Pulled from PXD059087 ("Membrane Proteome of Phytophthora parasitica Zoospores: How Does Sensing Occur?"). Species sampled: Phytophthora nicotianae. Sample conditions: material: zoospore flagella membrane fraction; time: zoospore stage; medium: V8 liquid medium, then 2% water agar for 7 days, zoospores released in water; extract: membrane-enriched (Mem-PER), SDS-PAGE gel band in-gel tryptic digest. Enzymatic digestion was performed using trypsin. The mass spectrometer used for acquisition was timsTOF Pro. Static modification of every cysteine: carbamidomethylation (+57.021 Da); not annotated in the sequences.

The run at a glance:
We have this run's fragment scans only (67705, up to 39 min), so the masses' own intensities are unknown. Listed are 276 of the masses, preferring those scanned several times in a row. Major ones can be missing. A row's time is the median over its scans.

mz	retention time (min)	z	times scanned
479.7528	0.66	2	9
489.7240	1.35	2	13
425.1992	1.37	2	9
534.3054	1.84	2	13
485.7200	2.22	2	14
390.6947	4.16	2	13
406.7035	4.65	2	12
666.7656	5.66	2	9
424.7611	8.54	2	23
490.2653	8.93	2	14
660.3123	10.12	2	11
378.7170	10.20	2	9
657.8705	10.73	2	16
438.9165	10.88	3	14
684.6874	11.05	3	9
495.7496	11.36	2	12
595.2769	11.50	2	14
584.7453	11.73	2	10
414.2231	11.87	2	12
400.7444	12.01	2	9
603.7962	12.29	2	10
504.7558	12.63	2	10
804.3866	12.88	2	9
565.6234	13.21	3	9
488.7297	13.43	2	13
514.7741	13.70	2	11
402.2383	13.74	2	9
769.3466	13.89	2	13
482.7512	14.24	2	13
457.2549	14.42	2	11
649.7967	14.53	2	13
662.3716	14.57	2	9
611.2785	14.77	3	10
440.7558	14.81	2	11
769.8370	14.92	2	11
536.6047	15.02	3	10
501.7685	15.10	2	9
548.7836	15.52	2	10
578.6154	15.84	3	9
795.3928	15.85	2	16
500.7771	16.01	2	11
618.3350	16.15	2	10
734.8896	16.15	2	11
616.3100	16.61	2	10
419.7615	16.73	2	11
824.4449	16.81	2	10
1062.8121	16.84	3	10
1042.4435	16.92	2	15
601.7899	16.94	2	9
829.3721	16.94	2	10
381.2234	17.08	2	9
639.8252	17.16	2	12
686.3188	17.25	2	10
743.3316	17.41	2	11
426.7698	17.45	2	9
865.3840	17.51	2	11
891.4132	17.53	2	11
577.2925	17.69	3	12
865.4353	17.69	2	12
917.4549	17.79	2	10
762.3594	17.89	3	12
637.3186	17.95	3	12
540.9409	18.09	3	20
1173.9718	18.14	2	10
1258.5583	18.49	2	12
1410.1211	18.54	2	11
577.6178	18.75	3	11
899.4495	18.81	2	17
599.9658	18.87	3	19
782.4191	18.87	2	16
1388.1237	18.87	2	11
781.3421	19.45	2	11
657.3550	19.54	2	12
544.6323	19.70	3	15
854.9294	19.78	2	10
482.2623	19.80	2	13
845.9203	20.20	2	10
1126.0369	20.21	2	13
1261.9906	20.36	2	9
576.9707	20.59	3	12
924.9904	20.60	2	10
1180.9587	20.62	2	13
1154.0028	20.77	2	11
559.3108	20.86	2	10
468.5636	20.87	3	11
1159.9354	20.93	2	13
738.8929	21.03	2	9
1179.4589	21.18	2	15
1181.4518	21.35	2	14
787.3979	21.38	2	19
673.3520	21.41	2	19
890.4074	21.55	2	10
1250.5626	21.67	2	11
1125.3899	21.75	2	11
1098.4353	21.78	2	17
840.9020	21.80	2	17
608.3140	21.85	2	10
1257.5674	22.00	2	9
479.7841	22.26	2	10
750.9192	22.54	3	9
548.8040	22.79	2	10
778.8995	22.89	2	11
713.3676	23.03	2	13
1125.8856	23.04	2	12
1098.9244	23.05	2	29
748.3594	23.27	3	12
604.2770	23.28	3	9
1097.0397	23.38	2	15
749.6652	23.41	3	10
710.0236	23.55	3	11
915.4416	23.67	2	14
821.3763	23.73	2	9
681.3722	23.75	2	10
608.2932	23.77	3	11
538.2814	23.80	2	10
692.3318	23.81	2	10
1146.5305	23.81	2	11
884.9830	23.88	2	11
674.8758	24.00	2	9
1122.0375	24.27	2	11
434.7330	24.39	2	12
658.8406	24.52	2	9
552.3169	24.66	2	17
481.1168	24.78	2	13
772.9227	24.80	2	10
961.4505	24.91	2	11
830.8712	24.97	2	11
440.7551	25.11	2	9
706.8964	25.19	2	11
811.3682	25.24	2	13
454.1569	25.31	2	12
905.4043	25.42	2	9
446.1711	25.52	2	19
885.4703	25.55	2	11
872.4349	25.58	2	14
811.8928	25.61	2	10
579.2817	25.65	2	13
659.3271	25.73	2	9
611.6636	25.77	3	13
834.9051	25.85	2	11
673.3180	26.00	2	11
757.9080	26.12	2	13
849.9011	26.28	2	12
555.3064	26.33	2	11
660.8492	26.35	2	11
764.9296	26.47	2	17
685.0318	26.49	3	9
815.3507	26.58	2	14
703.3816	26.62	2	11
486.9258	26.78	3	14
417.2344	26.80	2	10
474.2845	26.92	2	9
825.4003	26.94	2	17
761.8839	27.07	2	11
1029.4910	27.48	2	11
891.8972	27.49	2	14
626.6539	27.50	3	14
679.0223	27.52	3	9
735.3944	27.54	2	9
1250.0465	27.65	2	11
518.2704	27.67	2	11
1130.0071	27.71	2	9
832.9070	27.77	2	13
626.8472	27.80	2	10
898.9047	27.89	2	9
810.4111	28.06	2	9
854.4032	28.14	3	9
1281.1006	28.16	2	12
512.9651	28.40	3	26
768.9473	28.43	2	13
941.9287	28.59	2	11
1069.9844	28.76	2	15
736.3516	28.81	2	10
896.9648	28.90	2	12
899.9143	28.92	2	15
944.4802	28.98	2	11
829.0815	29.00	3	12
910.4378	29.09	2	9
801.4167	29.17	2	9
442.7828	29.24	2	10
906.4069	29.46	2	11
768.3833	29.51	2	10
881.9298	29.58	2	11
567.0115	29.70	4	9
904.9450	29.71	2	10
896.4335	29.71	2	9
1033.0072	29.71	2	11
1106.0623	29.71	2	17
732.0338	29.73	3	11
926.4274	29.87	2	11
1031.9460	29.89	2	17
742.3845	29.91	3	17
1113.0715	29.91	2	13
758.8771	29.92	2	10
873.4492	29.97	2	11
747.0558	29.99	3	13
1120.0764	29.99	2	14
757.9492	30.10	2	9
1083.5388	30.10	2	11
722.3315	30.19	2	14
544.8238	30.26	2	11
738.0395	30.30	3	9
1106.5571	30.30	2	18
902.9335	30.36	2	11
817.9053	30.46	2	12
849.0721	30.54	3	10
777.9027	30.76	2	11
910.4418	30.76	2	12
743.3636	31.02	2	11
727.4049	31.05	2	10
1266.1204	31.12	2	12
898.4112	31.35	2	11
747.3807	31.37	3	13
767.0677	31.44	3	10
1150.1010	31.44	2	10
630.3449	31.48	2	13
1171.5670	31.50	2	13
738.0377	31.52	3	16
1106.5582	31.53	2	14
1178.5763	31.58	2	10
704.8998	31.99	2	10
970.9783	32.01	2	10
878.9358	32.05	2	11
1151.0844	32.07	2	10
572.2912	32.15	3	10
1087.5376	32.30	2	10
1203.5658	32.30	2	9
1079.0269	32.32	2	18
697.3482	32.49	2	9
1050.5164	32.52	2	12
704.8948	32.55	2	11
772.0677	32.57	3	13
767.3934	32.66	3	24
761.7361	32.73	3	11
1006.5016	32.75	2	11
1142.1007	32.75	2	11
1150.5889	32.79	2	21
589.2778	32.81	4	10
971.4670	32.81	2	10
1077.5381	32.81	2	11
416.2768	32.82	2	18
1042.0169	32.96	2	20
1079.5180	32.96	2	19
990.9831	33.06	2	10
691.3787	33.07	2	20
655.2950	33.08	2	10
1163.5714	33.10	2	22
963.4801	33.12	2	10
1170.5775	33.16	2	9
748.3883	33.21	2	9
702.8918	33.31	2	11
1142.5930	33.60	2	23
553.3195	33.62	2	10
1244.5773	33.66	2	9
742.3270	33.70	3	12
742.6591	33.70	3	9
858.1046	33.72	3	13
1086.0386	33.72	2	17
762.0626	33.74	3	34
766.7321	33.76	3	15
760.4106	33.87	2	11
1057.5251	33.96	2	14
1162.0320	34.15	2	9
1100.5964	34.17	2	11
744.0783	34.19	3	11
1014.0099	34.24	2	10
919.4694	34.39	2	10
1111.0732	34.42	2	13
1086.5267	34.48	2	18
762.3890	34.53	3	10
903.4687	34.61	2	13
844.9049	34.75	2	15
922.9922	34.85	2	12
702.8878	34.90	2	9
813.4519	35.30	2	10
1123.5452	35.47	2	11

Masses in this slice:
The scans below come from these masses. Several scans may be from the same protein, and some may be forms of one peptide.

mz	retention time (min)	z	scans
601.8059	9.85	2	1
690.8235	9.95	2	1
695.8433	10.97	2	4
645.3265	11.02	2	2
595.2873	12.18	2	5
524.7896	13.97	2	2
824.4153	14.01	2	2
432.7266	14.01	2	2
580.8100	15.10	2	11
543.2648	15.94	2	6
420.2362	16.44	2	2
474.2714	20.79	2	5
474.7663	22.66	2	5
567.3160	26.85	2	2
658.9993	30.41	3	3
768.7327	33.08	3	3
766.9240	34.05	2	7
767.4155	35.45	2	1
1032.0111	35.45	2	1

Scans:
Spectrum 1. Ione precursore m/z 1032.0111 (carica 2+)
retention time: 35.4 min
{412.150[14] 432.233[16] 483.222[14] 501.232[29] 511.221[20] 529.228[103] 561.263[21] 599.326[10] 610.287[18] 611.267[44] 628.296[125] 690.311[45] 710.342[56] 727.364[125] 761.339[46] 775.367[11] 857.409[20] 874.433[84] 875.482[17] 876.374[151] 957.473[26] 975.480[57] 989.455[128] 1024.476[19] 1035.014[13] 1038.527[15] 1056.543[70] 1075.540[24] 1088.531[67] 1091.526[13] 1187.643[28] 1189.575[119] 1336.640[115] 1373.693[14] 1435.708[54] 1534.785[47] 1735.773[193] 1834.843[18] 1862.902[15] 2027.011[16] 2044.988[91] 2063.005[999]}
Candidate: EANDVVVFTVIDAEEGEAR (confident, 99%)
Protein: Protein disulfide-isomerase (L915_20410, W2HVF7)
Assignments: y5 = 561.263, y6 = 690.311, y7 = 761.339, y8 = 876.374, y9 = 989.455, y10 = 1088.531, y11 = 1189.575, y12 = 1336.640, y13 = 1435.708, y14 = 1534.785, y17 = 1862.902, b5 = 529.228, b6 = 628.296, b7 = 727.364, b8 = 874.433, b9 = 975.480, b11 = 1187.643, b13 = 1373.693, b4-H2O = 412.150, b5-H2O = 511.221, b6-H2O = 610.287, b6-NH3 = 611.267, b7-NH3 = 710.342, b8-NH3 = 857.409, b9-H2O = 957.473, b10-H2O = 1056.543, a5 = 501.232, p = 2063.005

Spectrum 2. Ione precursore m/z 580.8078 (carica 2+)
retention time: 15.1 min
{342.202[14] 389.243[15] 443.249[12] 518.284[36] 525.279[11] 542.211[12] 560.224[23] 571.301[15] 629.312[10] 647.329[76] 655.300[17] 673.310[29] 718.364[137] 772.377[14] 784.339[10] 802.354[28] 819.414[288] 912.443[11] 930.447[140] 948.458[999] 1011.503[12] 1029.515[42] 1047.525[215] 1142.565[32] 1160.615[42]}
Candidate: IVETAEELEK (confident, 99%)
Protein: Protein disulfide-isomerase (L915_20410, W2HVF7)
Assignments: y3 = 389.243, y4 = 518.284, y5 = 647.329, y6 = 718.364, y7 = 819.414, y8 = 948.458, y9 = 1047.525, b3 = 342.202, b4 = 443.249, b7 = 772.377, y5-H2O = 629.312, y8-H2O = 930.447, y9-H2O = 1029.515, p = 1160.615

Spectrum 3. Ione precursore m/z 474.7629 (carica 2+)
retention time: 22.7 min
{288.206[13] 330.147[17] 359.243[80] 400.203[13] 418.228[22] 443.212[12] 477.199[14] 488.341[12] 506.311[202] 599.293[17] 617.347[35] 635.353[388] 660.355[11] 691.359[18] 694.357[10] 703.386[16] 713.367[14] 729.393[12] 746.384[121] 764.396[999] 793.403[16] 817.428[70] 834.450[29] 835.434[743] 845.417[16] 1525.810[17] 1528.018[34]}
Candidate: LAEQ(deam)FAIR (confident, 99%)
Protein: Protein disulfide-isomerase (L915_20410, W2HVF7)
Assignments: y2 = 288.206, y3 = 359.243, y4 = 506.311, y5 = 635.353, y6 = 764.396, y7 = 835.434, b4 = 443.212, y6-H2O = 746.384, y7-H2O = 817.428, int AEQ(deam)F = 477.199

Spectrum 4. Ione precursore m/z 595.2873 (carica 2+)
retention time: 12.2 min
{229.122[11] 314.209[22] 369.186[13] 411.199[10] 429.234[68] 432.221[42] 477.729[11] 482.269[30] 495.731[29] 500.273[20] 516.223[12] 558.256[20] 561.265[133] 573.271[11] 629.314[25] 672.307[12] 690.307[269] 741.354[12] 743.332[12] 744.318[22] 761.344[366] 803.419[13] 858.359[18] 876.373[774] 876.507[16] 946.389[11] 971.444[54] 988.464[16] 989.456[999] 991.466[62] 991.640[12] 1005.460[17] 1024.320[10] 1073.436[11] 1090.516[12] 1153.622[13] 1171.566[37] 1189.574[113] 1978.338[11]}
Against scan 1, this peptide measures about 873.45 Da lighter. Shared peaks include that scan's y5, y6, y7, y8 and y9.
Candidate: TVIDAEEGEAR (confident, 99%)
Protein: Protein disulfide-isomerase (L915_20410, W2HVF7)
Assignments: y4 = 432.221, y5 = 561.265, y6 = 690.307, y7 = 761.344, y8 = 876.373, y9 = 989.456, b3 = 314.209, b4 = 429.234, b5 = 500.273, b6 = 629.314, y7-H2O = 743.332, y7-NH3 = 744.318, y8-H2O = 858.359, y9-H2O = 971.444, p = 1189.574

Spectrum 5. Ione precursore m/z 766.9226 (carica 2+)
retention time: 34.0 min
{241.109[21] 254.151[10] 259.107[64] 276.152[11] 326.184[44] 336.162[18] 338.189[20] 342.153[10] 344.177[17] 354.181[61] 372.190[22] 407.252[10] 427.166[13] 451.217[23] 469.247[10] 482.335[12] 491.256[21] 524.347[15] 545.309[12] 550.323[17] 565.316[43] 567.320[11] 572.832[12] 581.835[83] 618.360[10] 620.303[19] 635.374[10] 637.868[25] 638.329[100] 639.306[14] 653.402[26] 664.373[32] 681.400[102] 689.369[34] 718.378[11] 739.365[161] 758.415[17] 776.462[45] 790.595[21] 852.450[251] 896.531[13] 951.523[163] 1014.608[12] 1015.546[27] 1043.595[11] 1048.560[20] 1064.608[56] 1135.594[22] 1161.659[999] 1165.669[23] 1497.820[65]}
Candidate: GNSLPLVITFSQEK (confident, 99%)
Protein: Protein disulfide-isomerase (L915_20410, W2HVF7)
Assignments: y2 = 276.152, y4 = 491.256, y5 = 638.329, y6 = 739.365, y7 = 852.450, y8 = 951.523, y9 = 1064.608, y10 = 1161.659, y11 2+ = 637.868, b3 = 259.107, b4 = 372.190, b5 = 469.247, b7 = 681.400, y5-H2O = 620.303, b4-H2O = 354.181, b7-NH3 = 664.373, b8-H2O = 776.462, a7 = 653.402, p-NH3 2+ = 758.415, int PLVIT = 524.347

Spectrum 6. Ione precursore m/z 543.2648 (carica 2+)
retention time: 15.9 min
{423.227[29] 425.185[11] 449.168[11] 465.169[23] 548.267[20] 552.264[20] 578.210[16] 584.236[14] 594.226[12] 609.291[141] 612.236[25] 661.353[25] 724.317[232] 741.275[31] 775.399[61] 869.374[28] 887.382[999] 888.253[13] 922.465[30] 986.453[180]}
Candidate: VVYDGEFEK (confident, 99%)
Protein: Protein disulfide-isomerase (L915_20410, W2HVF7)
Assignments: y3 = 423.227, y4 = 552.264, y5 = 609.291, y6 = 724.317, y7 = 887.382, y8 = 986.453, y7-H2O = 869.374, int DGEF = 449.168

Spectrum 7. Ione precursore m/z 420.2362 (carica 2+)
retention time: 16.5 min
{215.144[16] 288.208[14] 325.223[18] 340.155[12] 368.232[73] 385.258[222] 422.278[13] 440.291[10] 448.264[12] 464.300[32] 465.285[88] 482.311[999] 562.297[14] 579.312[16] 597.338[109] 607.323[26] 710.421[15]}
Candidate: ELDPPIR (confident, 99%)
Protein: Protein disulfide-isomerase (L915_20410, W2HVF7)
Assignments: y2 = 288.208, y3 = 385.258, y4 = 482.311, y5 = 597.338, y6 = 710.421, y3-NH3 = 368.232, y4-H2O = 464.300, y4-NH3 = 465.285, b3-H2O = 340.155

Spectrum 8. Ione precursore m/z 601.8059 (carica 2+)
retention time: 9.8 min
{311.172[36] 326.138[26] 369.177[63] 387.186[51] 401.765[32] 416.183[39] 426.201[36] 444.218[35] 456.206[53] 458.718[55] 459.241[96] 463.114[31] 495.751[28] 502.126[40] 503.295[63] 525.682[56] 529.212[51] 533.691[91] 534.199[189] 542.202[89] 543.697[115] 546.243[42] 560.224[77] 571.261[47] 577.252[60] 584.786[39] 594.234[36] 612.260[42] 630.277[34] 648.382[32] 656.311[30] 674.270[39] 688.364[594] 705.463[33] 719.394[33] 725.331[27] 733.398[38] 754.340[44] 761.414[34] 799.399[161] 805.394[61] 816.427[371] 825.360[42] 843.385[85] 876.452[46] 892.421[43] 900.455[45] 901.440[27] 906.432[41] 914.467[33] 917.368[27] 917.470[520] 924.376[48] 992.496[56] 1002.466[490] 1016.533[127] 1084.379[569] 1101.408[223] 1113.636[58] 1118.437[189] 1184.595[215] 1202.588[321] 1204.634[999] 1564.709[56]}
Candidate: ADVTQDAAAVNK (confident, 99%)
Protein: Protein disulfide-isomerase (L915_20410, W2HVF7)
Assignments: y7 = 688.364, y8 = 816.427, y9 = 917.470, y9 2+ = 459.241, y10 = 1016.533, b4 = 387.186, b6 = 630.277, b9 = 843.385, y8-NH3 = 799.399, y9-NH3 = 900.455, b4-H2O = 369.177, b6-H2O = 612.260, b8-H2O = 754.340, b9-H2O = 825.360

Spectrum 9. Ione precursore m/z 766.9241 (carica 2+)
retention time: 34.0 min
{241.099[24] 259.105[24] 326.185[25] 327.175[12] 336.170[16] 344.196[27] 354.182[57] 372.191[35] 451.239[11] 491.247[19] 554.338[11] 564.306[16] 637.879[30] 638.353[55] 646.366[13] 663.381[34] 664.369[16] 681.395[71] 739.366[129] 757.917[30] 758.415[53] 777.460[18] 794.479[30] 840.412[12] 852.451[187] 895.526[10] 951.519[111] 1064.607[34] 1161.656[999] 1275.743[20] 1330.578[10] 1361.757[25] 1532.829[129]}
The same precursor as scan 5 and at about the same time. Shared peaks include that scan's b7, y4, y6, y7, y8, y9, y10 and y11 2+.
Candidate: GNSLPLVITFSQEK (confident, 99%)
Protein: Protein disulfide-isomerase (L915_20410, W2HVF7)
Assignments: y4 = 491.247, y6 = 739.366, y7 = 852.451, y8 = 951.519, y9 = 1064.607, y10 = 1161.656, y11 2+ = 637.879, y12 = 1361.757, b3 = 259.105, b4 = 372.191, b7 = 681.395, b8 = 794.479, b9 = 895.526, b4-H2O = 354.182, b7-H2O = 663.381, b7-NH3 = 664.369, b8-NH3 = 777.460, a4 = 344.196, p-H2O 2+ = 757.917, p-NH3 2+ = 758.415, p = 1532.829

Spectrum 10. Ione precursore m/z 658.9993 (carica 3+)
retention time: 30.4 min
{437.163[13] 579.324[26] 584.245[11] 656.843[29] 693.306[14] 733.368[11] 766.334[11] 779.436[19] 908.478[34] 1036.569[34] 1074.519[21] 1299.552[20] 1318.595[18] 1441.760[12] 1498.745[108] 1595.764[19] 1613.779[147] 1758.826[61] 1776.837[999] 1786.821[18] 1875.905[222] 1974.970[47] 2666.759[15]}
Against scan 6, the neutral mass is about 889.46 Da heavier. Shifted by that mass: that scan's y5 to 1498.745 (y13 here), y6 to 1613.779 (y14 here), y7 to 1776.837 (y15 here), y8 to 1875.905 (y16 here).
Candidate: VVYDGEFEKESLGEFVK (confident, 99%)
Protein: Protein disulfide-isomerase (L915_20410, W2HVF7)
Assignments: y5 = 579.324, y7 = 779.436, y8 = 908.478, y9 = 1036.569, y11 2+ = 656.843, y13 = 1498.745, y14 = 1613.779, y15 = 1776.837, y16 = 1875.905, y14-H2O = 1595.764, y15-H2O = 1758.826, p = 1974.970

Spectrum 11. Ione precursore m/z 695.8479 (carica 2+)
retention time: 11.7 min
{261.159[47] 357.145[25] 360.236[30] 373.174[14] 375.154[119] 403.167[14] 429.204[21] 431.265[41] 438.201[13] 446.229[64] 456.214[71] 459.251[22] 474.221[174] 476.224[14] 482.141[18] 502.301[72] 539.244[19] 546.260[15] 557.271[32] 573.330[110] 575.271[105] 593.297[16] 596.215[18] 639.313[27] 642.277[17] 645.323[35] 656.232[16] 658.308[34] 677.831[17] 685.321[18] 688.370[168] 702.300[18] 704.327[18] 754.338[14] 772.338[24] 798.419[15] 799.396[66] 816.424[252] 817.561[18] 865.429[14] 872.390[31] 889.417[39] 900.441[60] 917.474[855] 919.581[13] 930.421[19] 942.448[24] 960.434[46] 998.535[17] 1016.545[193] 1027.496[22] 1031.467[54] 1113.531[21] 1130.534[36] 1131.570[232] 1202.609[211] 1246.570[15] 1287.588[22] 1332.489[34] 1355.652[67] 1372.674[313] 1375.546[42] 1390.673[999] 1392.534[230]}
Against scan 8, this peptide measures about 188.08 Da heavier. Shared peaks include scan 8's y7, y8, y9 and y10. Shifted by that mass: that scan's b4 to 575.271 (b6 here), b9 to 1031.467 (b11 here).
Candidate: TSADVTQDAAAVNK (confident, 99%)
Protein: Protein disulfide-isomerase (L915_20410, W2HVF7)
Assignments: y2 = 261.159, y4 = 431.265, y5 = 502.301, y7 = 688.370, y8 = 816.424, y9 = 917.474, y10 = 1016.545, y11 = 1131.570, y12 = 1202.609, y13 2+ = 645.323, b4 = 375.154, b5 = 474.221, b6 = 575.271, b10 = 960.434, b11 = 1031.467, b12 = 1130.534, y8-H2O = 798.419, y8-NH3 = 799.396, y9-NH3 = 900.441, y10-H2O = 998.535, y12-NH3 2+ = 593.297, b4-H2O = 357.145, b5-H2O = 456.214, b7-H2O = 685.321, a5 = 446.229, int SADV = 373.174

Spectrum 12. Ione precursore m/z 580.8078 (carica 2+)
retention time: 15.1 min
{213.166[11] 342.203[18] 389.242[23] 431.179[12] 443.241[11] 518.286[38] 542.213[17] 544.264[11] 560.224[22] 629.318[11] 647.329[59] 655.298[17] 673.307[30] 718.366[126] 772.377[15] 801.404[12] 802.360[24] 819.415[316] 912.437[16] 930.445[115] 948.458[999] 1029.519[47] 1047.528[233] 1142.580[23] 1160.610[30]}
The same precursor as scan 2 and at about the same time. Recurring here: that scan's b7, y3, y4, y5, y6, y7, y8 and y9.
Candidate: IVETAEELEK (confident, 99%)
Protein: Protein disulfide-isomerase (L915_20410, W2HVF7)
Assignments: y3 = 389.242, y4 = 518.286, y5 = 647.329, y6 = 718.366, y7 = 819.415, y8 = 948.458, y9 = 1047.528, b3 = 342.203, b7 = 772.377, y5-H2O = 629.318, y7-H2O = 801.404, y8-H2O = 930.445, y9-H2O = 1029.519, p = 1160.610, int ETAE = 431.179

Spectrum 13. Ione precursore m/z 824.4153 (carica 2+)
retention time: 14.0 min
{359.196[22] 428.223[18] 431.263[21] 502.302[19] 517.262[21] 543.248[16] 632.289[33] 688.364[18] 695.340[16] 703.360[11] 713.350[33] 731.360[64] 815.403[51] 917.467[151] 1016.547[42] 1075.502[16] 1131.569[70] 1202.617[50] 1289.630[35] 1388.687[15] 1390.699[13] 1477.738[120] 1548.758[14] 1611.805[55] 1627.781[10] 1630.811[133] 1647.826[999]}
Relative to scan 11, this peptide measures about 257.13 Da heavier. The peaks in common include that scan's y4, y5, y7, y9, y10, y11 and y12. Moved by the same mass: scan 11's b4 to 632.289 (b7 here), b5 to 731.360 (b8 here).
Candidate: VASTSADVTQDAAAVNK (confident, 99%)
Protein: Protein disulfide-isomerase (L915_20410, W2HVF7)
Assignments: y4 = 431.263, y5 = 502.302, y7 = 688.364, y9 = 917.467, y10 = 1016.547, y11 = 1131.569, y12 = 1202.617, y13 = 1289.630, y14 = 1390.699, y15 = 1477.738, y16 = 1548.758, b4 = 359.196, b6 = 517.262, b7 = 632.289, b8 = 731.360, b11 = 1075.502, b8-H2O = 713.350, p-H2O 2+ = 815.403, p = 1647.826

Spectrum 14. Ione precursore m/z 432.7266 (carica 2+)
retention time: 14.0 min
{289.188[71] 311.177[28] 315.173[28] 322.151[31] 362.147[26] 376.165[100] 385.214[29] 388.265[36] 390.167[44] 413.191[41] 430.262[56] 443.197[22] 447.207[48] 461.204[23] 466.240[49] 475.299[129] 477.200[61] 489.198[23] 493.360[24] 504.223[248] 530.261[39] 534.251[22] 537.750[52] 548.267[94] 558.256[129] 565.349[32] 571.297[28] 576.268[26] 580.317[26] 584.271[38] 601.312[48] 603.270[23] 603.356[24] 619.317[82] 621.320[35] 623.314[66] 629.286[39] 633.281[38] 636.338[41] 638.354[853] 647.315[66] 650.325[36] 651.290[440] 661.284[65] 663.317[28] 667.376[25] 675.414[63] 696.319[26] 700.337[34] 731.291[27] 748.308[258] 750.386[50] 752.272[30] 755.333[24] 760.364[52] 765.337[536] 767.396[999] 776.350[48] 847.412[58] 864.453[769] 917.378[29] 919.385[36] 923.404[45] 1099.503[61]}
Candidate: PEYSVAAK (confident, 99%)
Protein: Protein disulfide-isomerase (L915_20410, W2HVF7)
Assignments: y3 = 289.188, y6 = 638.354, y7 = 767.396, b3 = 390.167, b4 = 477.200, b5 = 576.268, y6-NH3 = 621.320, b5-H2O = 558.256, b7-H2O = 700.337, p = 864.453

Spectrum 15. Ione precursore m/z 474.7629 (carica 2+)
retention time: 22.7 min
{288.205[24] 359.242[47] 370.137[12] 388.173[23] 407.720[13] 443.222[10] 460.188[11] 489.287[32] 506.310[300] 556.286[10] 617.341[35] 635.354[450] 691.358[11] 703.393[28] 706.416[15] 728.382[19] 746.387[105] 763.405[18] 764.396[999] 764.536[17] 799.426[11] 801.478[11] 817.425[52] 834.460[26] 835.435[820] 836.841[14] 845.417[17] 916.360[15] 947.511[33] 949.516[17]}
Same precursor as scan 3 and at about the same time. Shared peaks include scan 3's b4, y2, y3, y4, y5, y6 and y7.
Candidate: LAEQ(deam)FAIR (confident, 99%)
Protein: Protein disulfide-isomerase (L915_20410, W2HVF7)
Assignments: y2 = 288.205, y3 = 359.242, y4 = 506.310, y5 = 635.354, y6 = 764.396, y7 = 835.435, b4 = 443.222, y4-NH3 = 489.287, y6-H2O = 746.387, y7-H2O = 817.425

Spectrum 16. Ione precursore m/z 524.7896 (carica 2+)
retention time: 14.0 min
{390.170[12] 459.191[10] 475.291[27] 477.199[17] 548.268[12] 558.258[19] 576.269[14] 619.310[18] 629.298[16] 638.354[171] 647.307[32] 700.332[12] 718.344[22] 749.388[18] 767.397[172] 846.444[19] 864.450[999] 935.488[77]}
Candidate: LAPEYSVAAK (confident, 99%)
Protein: Protein disulfide-isomerase (L915_20410, W2HVF7)
Assignments: y5 = 475.291, y6 = 638.354, y7 = 767.397, y8 = 864.450, y9 = 935.488, y7-H2O = 749.388, y8-H2O = 846.444, int PEY = 390.170, int PEYS = 477.199, int PEYSV = 576.269, int PEYSVA = 647.307

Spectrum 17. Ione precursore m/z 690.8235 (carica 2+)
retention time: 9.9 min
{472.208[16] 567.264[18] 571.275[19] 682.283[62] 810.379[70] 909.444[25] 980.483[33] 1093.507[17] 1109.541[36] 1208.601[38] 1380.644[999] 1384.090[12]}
Candidate: GDVEAVKDYDGGR (confident, 99%)
Protein: Protein disulfide-isomerase (L915_20410, W2HVF7)
Assignments: y5 = 567.264, y6 = 682.283, y7 = 810.379, y8 = 909.444, y9 = 980.483, y10 = 1109.541, y11 = 1208.601, b5 = 472.208, b6 = 571.275, p = 1380.644

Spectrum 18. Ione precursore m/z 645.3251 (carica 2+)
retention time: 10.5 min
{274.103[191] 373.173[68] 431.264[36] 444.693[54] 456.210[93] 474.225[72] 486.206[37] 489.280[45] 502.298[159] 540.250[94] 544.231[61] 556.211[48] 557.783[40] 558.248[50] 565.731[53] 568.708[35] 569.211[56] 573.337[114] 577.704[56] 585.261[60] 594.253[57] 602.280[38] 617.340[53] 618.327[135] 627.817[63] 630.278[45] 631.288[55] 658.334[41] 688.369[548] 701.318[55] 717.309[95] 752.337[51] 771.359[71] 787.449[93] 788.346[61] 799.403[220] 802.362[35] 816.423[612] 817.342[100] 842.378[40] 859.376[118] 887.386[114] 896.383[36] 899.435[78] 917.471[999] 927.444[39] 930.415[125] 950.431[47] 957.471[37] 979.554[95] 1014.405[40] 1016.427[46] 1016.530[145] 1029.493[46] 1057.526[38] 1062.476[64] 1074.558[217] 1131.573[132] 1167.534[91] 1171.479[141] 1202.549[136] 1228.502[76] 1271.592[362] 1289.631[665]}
Compared with scan 8, the neutral mass is about 87.04 Da heavier. Shared peaks include that scan's y7, y8, y9 and y10. Moved by the same mass: scan 8's b4 to 474.225 (b5 here), b6 to 717.309 (b7 here), b9 to 930.415 (b10 here).
Candidate: SADVTQDAAAVNK (confident, 99%)
Protein: Protein disulfide-isomerase (L915_20410, W2HVF7)
Assignments: y4 = 431.264, y5 = 502.298, y6 = 573.337, y7 = 688.369, y8 = 816.423, y9 = 917.471, y10 = 1016.530, y11 = 1131.573, b3 = 274.103, b4 = 373.173, b5 = 474.225, b6 = 602.280, b7 = 717.309, b8 = 788.346, b9 = 859.376, b10 = 930.415, b11 = 1029.493, y8-NH3 = 799.403, y11-NH3 2+ = 557.783, b5-H2O = 456.210, b6-NH3 = 585.261, p = 1289.631

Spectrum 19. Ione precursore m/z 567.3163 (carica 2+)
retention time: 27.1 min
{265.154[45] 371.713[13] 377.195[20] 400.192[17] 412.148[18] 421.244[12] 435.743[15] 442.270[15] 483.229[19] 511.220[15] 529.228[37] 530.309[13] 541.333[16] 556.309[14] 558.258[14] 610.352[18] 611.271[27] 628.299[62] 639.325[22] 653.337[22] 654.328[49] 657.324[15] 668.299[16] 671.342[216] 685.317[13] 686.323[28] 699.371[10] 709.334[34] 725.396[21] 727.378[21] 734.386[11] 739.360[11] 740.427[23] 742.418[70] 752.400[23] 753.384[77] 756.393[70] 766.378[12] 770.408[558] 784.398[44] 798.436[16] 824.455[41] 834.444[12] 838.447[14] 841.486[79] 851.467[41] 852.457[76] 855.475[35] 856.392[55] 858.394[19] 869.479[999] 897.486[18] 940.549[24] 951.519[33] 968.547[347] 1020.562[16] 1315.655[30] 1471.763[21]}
Candidate: IKEANDVVVF (confident, 99%)
Protein: Protein disulfide-isomerase (L915_20410, W2HVF7)
Assignments: y2 = 265.154, b4 = 442.270, b5 = 556.309, b6 = 671.342, b7 = 770.408, b8 = 869.479, b9 = 968.547, b6-H2O = 653.337, b7-H2O = 752.400, b7-NH3 = 753.384, b7-NH3 2+ = 377.195, b8-H2O = 851.467, b8-NH3 = 852.457, b9-NH3 = 951.519, a7 = 742.418, a8 = 841.486, a9 = 940.549

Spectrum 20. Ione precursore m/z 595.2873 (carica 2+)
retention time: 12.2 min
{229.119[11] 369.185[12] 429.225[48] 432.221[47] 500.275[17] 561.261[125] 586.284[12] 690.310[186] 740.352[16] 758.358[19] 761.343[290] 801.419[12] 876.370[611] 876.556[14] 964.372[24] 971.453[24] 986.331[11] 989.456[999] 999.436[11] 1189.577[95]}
Same precursor as scan 4 and at about the same time. The peaks in common include scan 4's b5, y4, y5, y6, y7, y8 and y9.
Candidate: TVIDAEEGEAR (confident, 99%)
Protein: Protein disulfide-isomerase (L915_20410, W2HVF7)
Assignments: y4 = 432.221, y5 = 561.261, y6 = 690.310, y7 = 761.343, y8 = 876.370, y9 = 989.456, b5 = 500.275, b7 = 758.358, y9-H2O = 971.453, b7-H2O = 740.352, p-H2O 2+ = 586.284, p = 1189.577, int ID = 229.119

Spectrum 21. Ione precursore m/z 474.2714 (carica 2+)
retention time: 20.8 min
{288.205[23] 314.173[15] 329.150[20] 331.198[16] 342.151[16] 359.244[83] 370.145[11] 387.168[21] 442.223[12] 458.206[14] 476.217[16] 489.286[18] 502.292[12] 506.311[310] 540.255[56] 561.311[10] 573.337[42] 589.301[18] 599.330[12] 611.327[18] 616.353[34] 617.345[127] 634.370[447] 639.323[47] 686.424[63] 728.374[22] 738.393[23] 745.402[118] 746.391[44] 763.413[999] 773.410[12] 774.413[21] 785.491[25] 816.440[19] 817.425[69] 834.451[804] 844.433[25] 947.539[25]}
Compared with scan 3, the neutral mass is about 0.98 Da lighter. Shared peaks include scan 3's y2, y3 and y4. Shifted by that mass: scan 3's y5 to 634.370, y6 to 763.413, y7 to 834.451.
Candidate: LAEQFAIR (confident, 99%)
Protein: Protein disulfide-isomerase (L915_20410, W2HVF7)
Assignments: y2 = 288.205, y3 = 359.244, y4 = 506.311, y5 = 634.370, y6 = 763.413, y7 = 834.451, b3 = 314.173, b5 = 589.301, y4-NH3 = 489.286, y5-NH3 = 617.345, y6-H2O = 745.402, y6-NH3 = 746.391, y7-H2O = 816.440, y7-NH3 = 817.425, p = 947.539, int AEQ = 329.150, int AEQF = 476.217

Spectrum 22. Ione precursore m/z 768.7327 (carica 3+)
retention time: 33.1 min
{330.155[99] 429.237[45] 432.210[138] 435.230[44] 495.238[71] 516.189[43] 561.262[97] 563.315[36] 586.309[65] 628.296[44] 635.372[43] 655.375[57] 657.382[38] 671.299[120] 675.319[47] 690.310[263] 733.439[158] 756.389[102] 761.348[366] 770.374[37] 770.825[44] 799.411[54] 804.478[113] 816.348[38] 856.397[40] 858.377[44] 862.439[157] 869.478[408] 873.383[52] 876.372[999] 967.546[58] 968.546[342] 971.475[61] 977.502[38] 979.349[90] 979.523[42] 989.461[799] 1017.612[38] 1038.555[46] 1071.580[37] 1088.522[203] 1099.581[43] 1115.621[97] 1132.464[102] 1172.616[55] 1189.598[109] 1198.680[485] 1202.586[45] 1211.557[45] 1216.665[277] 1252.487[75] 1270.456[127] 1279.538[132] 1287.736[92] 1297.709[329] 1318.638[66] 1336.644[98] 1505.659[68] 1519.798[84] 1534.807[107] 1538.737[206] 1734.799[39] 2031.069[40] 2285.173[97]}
Relative to scan 1, this peptide measures about 241.17 Da heavier. Recurring here: scan 1's y5, y6, y7, y8, y9, y10 and y12. Shifted by that mass: that scan's b6 to 869.478 (b8 here), b7 to 968.546 (b9 here), b8 to 1115.621 (b10 here), b9 to 1216.665 (b11 here).
Candidate: IKEANDVVVFTVIDAEEGEAR (probable, 90%)
Protein: Protein disulfide-isomerase (L915_20410, W2HVF7)
Assignments: y5 = 561.262, y6 = 690.310, y7 = 761.348, y8 = 876.372, y9 = 989.461, y9 2+ = 495.238, y10 = 1088.522, y12 = 1336.644, b8 = 869.478, b9 = 968.546, b10 = 1115.621, b11 = 1216.665, y12-H2O = 1318.638, int TVID = 429.237

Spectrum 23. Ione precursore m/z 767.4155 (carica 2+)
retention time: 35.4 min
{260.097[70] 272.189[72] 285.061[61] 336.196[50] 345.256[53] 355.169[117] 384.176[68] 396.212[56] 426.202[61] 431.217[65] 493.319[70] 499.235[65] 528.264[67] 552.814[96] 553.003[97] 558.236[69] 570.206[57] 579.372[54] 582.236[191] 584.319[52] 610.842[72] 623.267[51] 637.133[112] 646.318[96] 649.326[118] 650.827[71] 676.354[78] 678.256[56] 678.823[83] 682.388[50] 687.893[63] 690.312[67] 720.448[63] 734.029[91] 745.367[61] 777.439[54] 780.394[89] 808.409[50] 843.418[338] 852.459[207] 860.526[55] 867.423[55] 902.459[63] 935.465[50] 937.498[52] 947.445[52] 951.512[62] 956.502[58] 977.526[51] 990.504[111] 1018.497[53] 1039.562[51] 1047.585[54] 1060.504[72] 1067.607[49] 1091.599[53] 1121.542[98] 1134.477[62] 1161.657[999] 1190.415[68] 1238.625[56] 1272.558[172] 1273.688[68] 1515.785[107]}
Candidate: GN(deam)SLPLVITFSQEK (possible, 50%)
Protein: Protein disulfide-isomerase (L915_20410, W2HVF7), if the peptide is right
Assignments: y7 = 852.459, y8 = 951.512, y10 = 1161.657, b7 = 682.388, y9-NH3 = 1047.585, b8-H2O = 777.439

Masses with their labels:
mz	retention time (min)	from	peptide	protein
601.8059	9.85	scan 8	ADVTQDAAAVNK	Protein disulfide-isomerase (W2HVF7)
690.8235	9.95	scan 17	GDVEAVKDYDGGR	Protein disulfide-isomerase (W2HVF7)
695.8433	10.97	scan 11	TSADVTQDAAAVNK	Protein disulfide-isomerase (W2HVF7)
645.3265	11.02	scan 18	SADVTQDAAAVNK	Protein disulfide-isomerase (W2HVF7)
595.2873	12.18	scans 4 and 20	TVIDAEEGEAR	Protein disulfide-isomerase (W2HVF7)
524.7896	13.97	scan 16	LAPEYSVAAK	Protein disulfide-isomerase (W2HVF7)
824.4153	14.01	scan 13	VASTSADVTQDAAAVNK	Protein disulfide-isomerase (W2HVF7)
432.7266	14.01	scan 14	PEYSVAAK	Protein disulfide-isomerase (W2HVF7)
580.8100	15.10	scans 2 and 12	IVETAEELEK	Protein disulfide-isomerase (W2HVF7)
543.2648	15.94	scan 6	VVYDGEFEK	Protein disulfide-isomerase (W2HVF7)
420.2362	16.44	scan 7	ELDPPIR	Protein disulfide-isomerase (W2HVF7)
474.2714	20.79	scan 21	LAEQFAIR	Protein disulfide-isomerase (W2HVF7)
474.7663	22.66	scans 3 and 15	LAEQ(deam)FAIR	Protein disulfide-isomerase (W2HVF7)
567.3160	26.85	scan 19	IKEANDVVVF	Protein disulfide-isomerase (W2HVF7)
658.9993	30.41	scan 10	VVYDGEFEKESLGEFVK	Protein disulfide-isomerase (W2HVF7)
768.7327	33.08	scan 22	IKEANDVVVFTVIDAEEGEAR	Protein disulfide-isomerase (W2HVF7)
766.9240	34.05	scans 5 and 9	GNSLPLVITFSQEK	Protein disulfide-isomerase (W2HVF7)
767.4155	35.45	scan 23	GN(deam)SLPLVITFSQEK (only a guess)	Protein disulfide-isomerase (W2HVF7), if the peptide is right
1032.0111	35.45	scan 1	EANDVVVFTVIDAEEGEAR	Protein disulfide-isomerase (W2HVF7)

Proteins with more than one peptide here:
- Scans 1, 2, 3, 4, 5, 6, 7, 8, 9, 10, 11, 12, 13, 14, 15, 16, 17, 18, 19, 20, 21 and 22: 17 peptides of Protein disulfide-isomerase (L915_20410, W2HVF7). These scans cover residues 65-74, 78-84, 96-103, 113-125, 144-174, 190-206 and 218-248 of its 521 residues. Scan 23 may belong here too.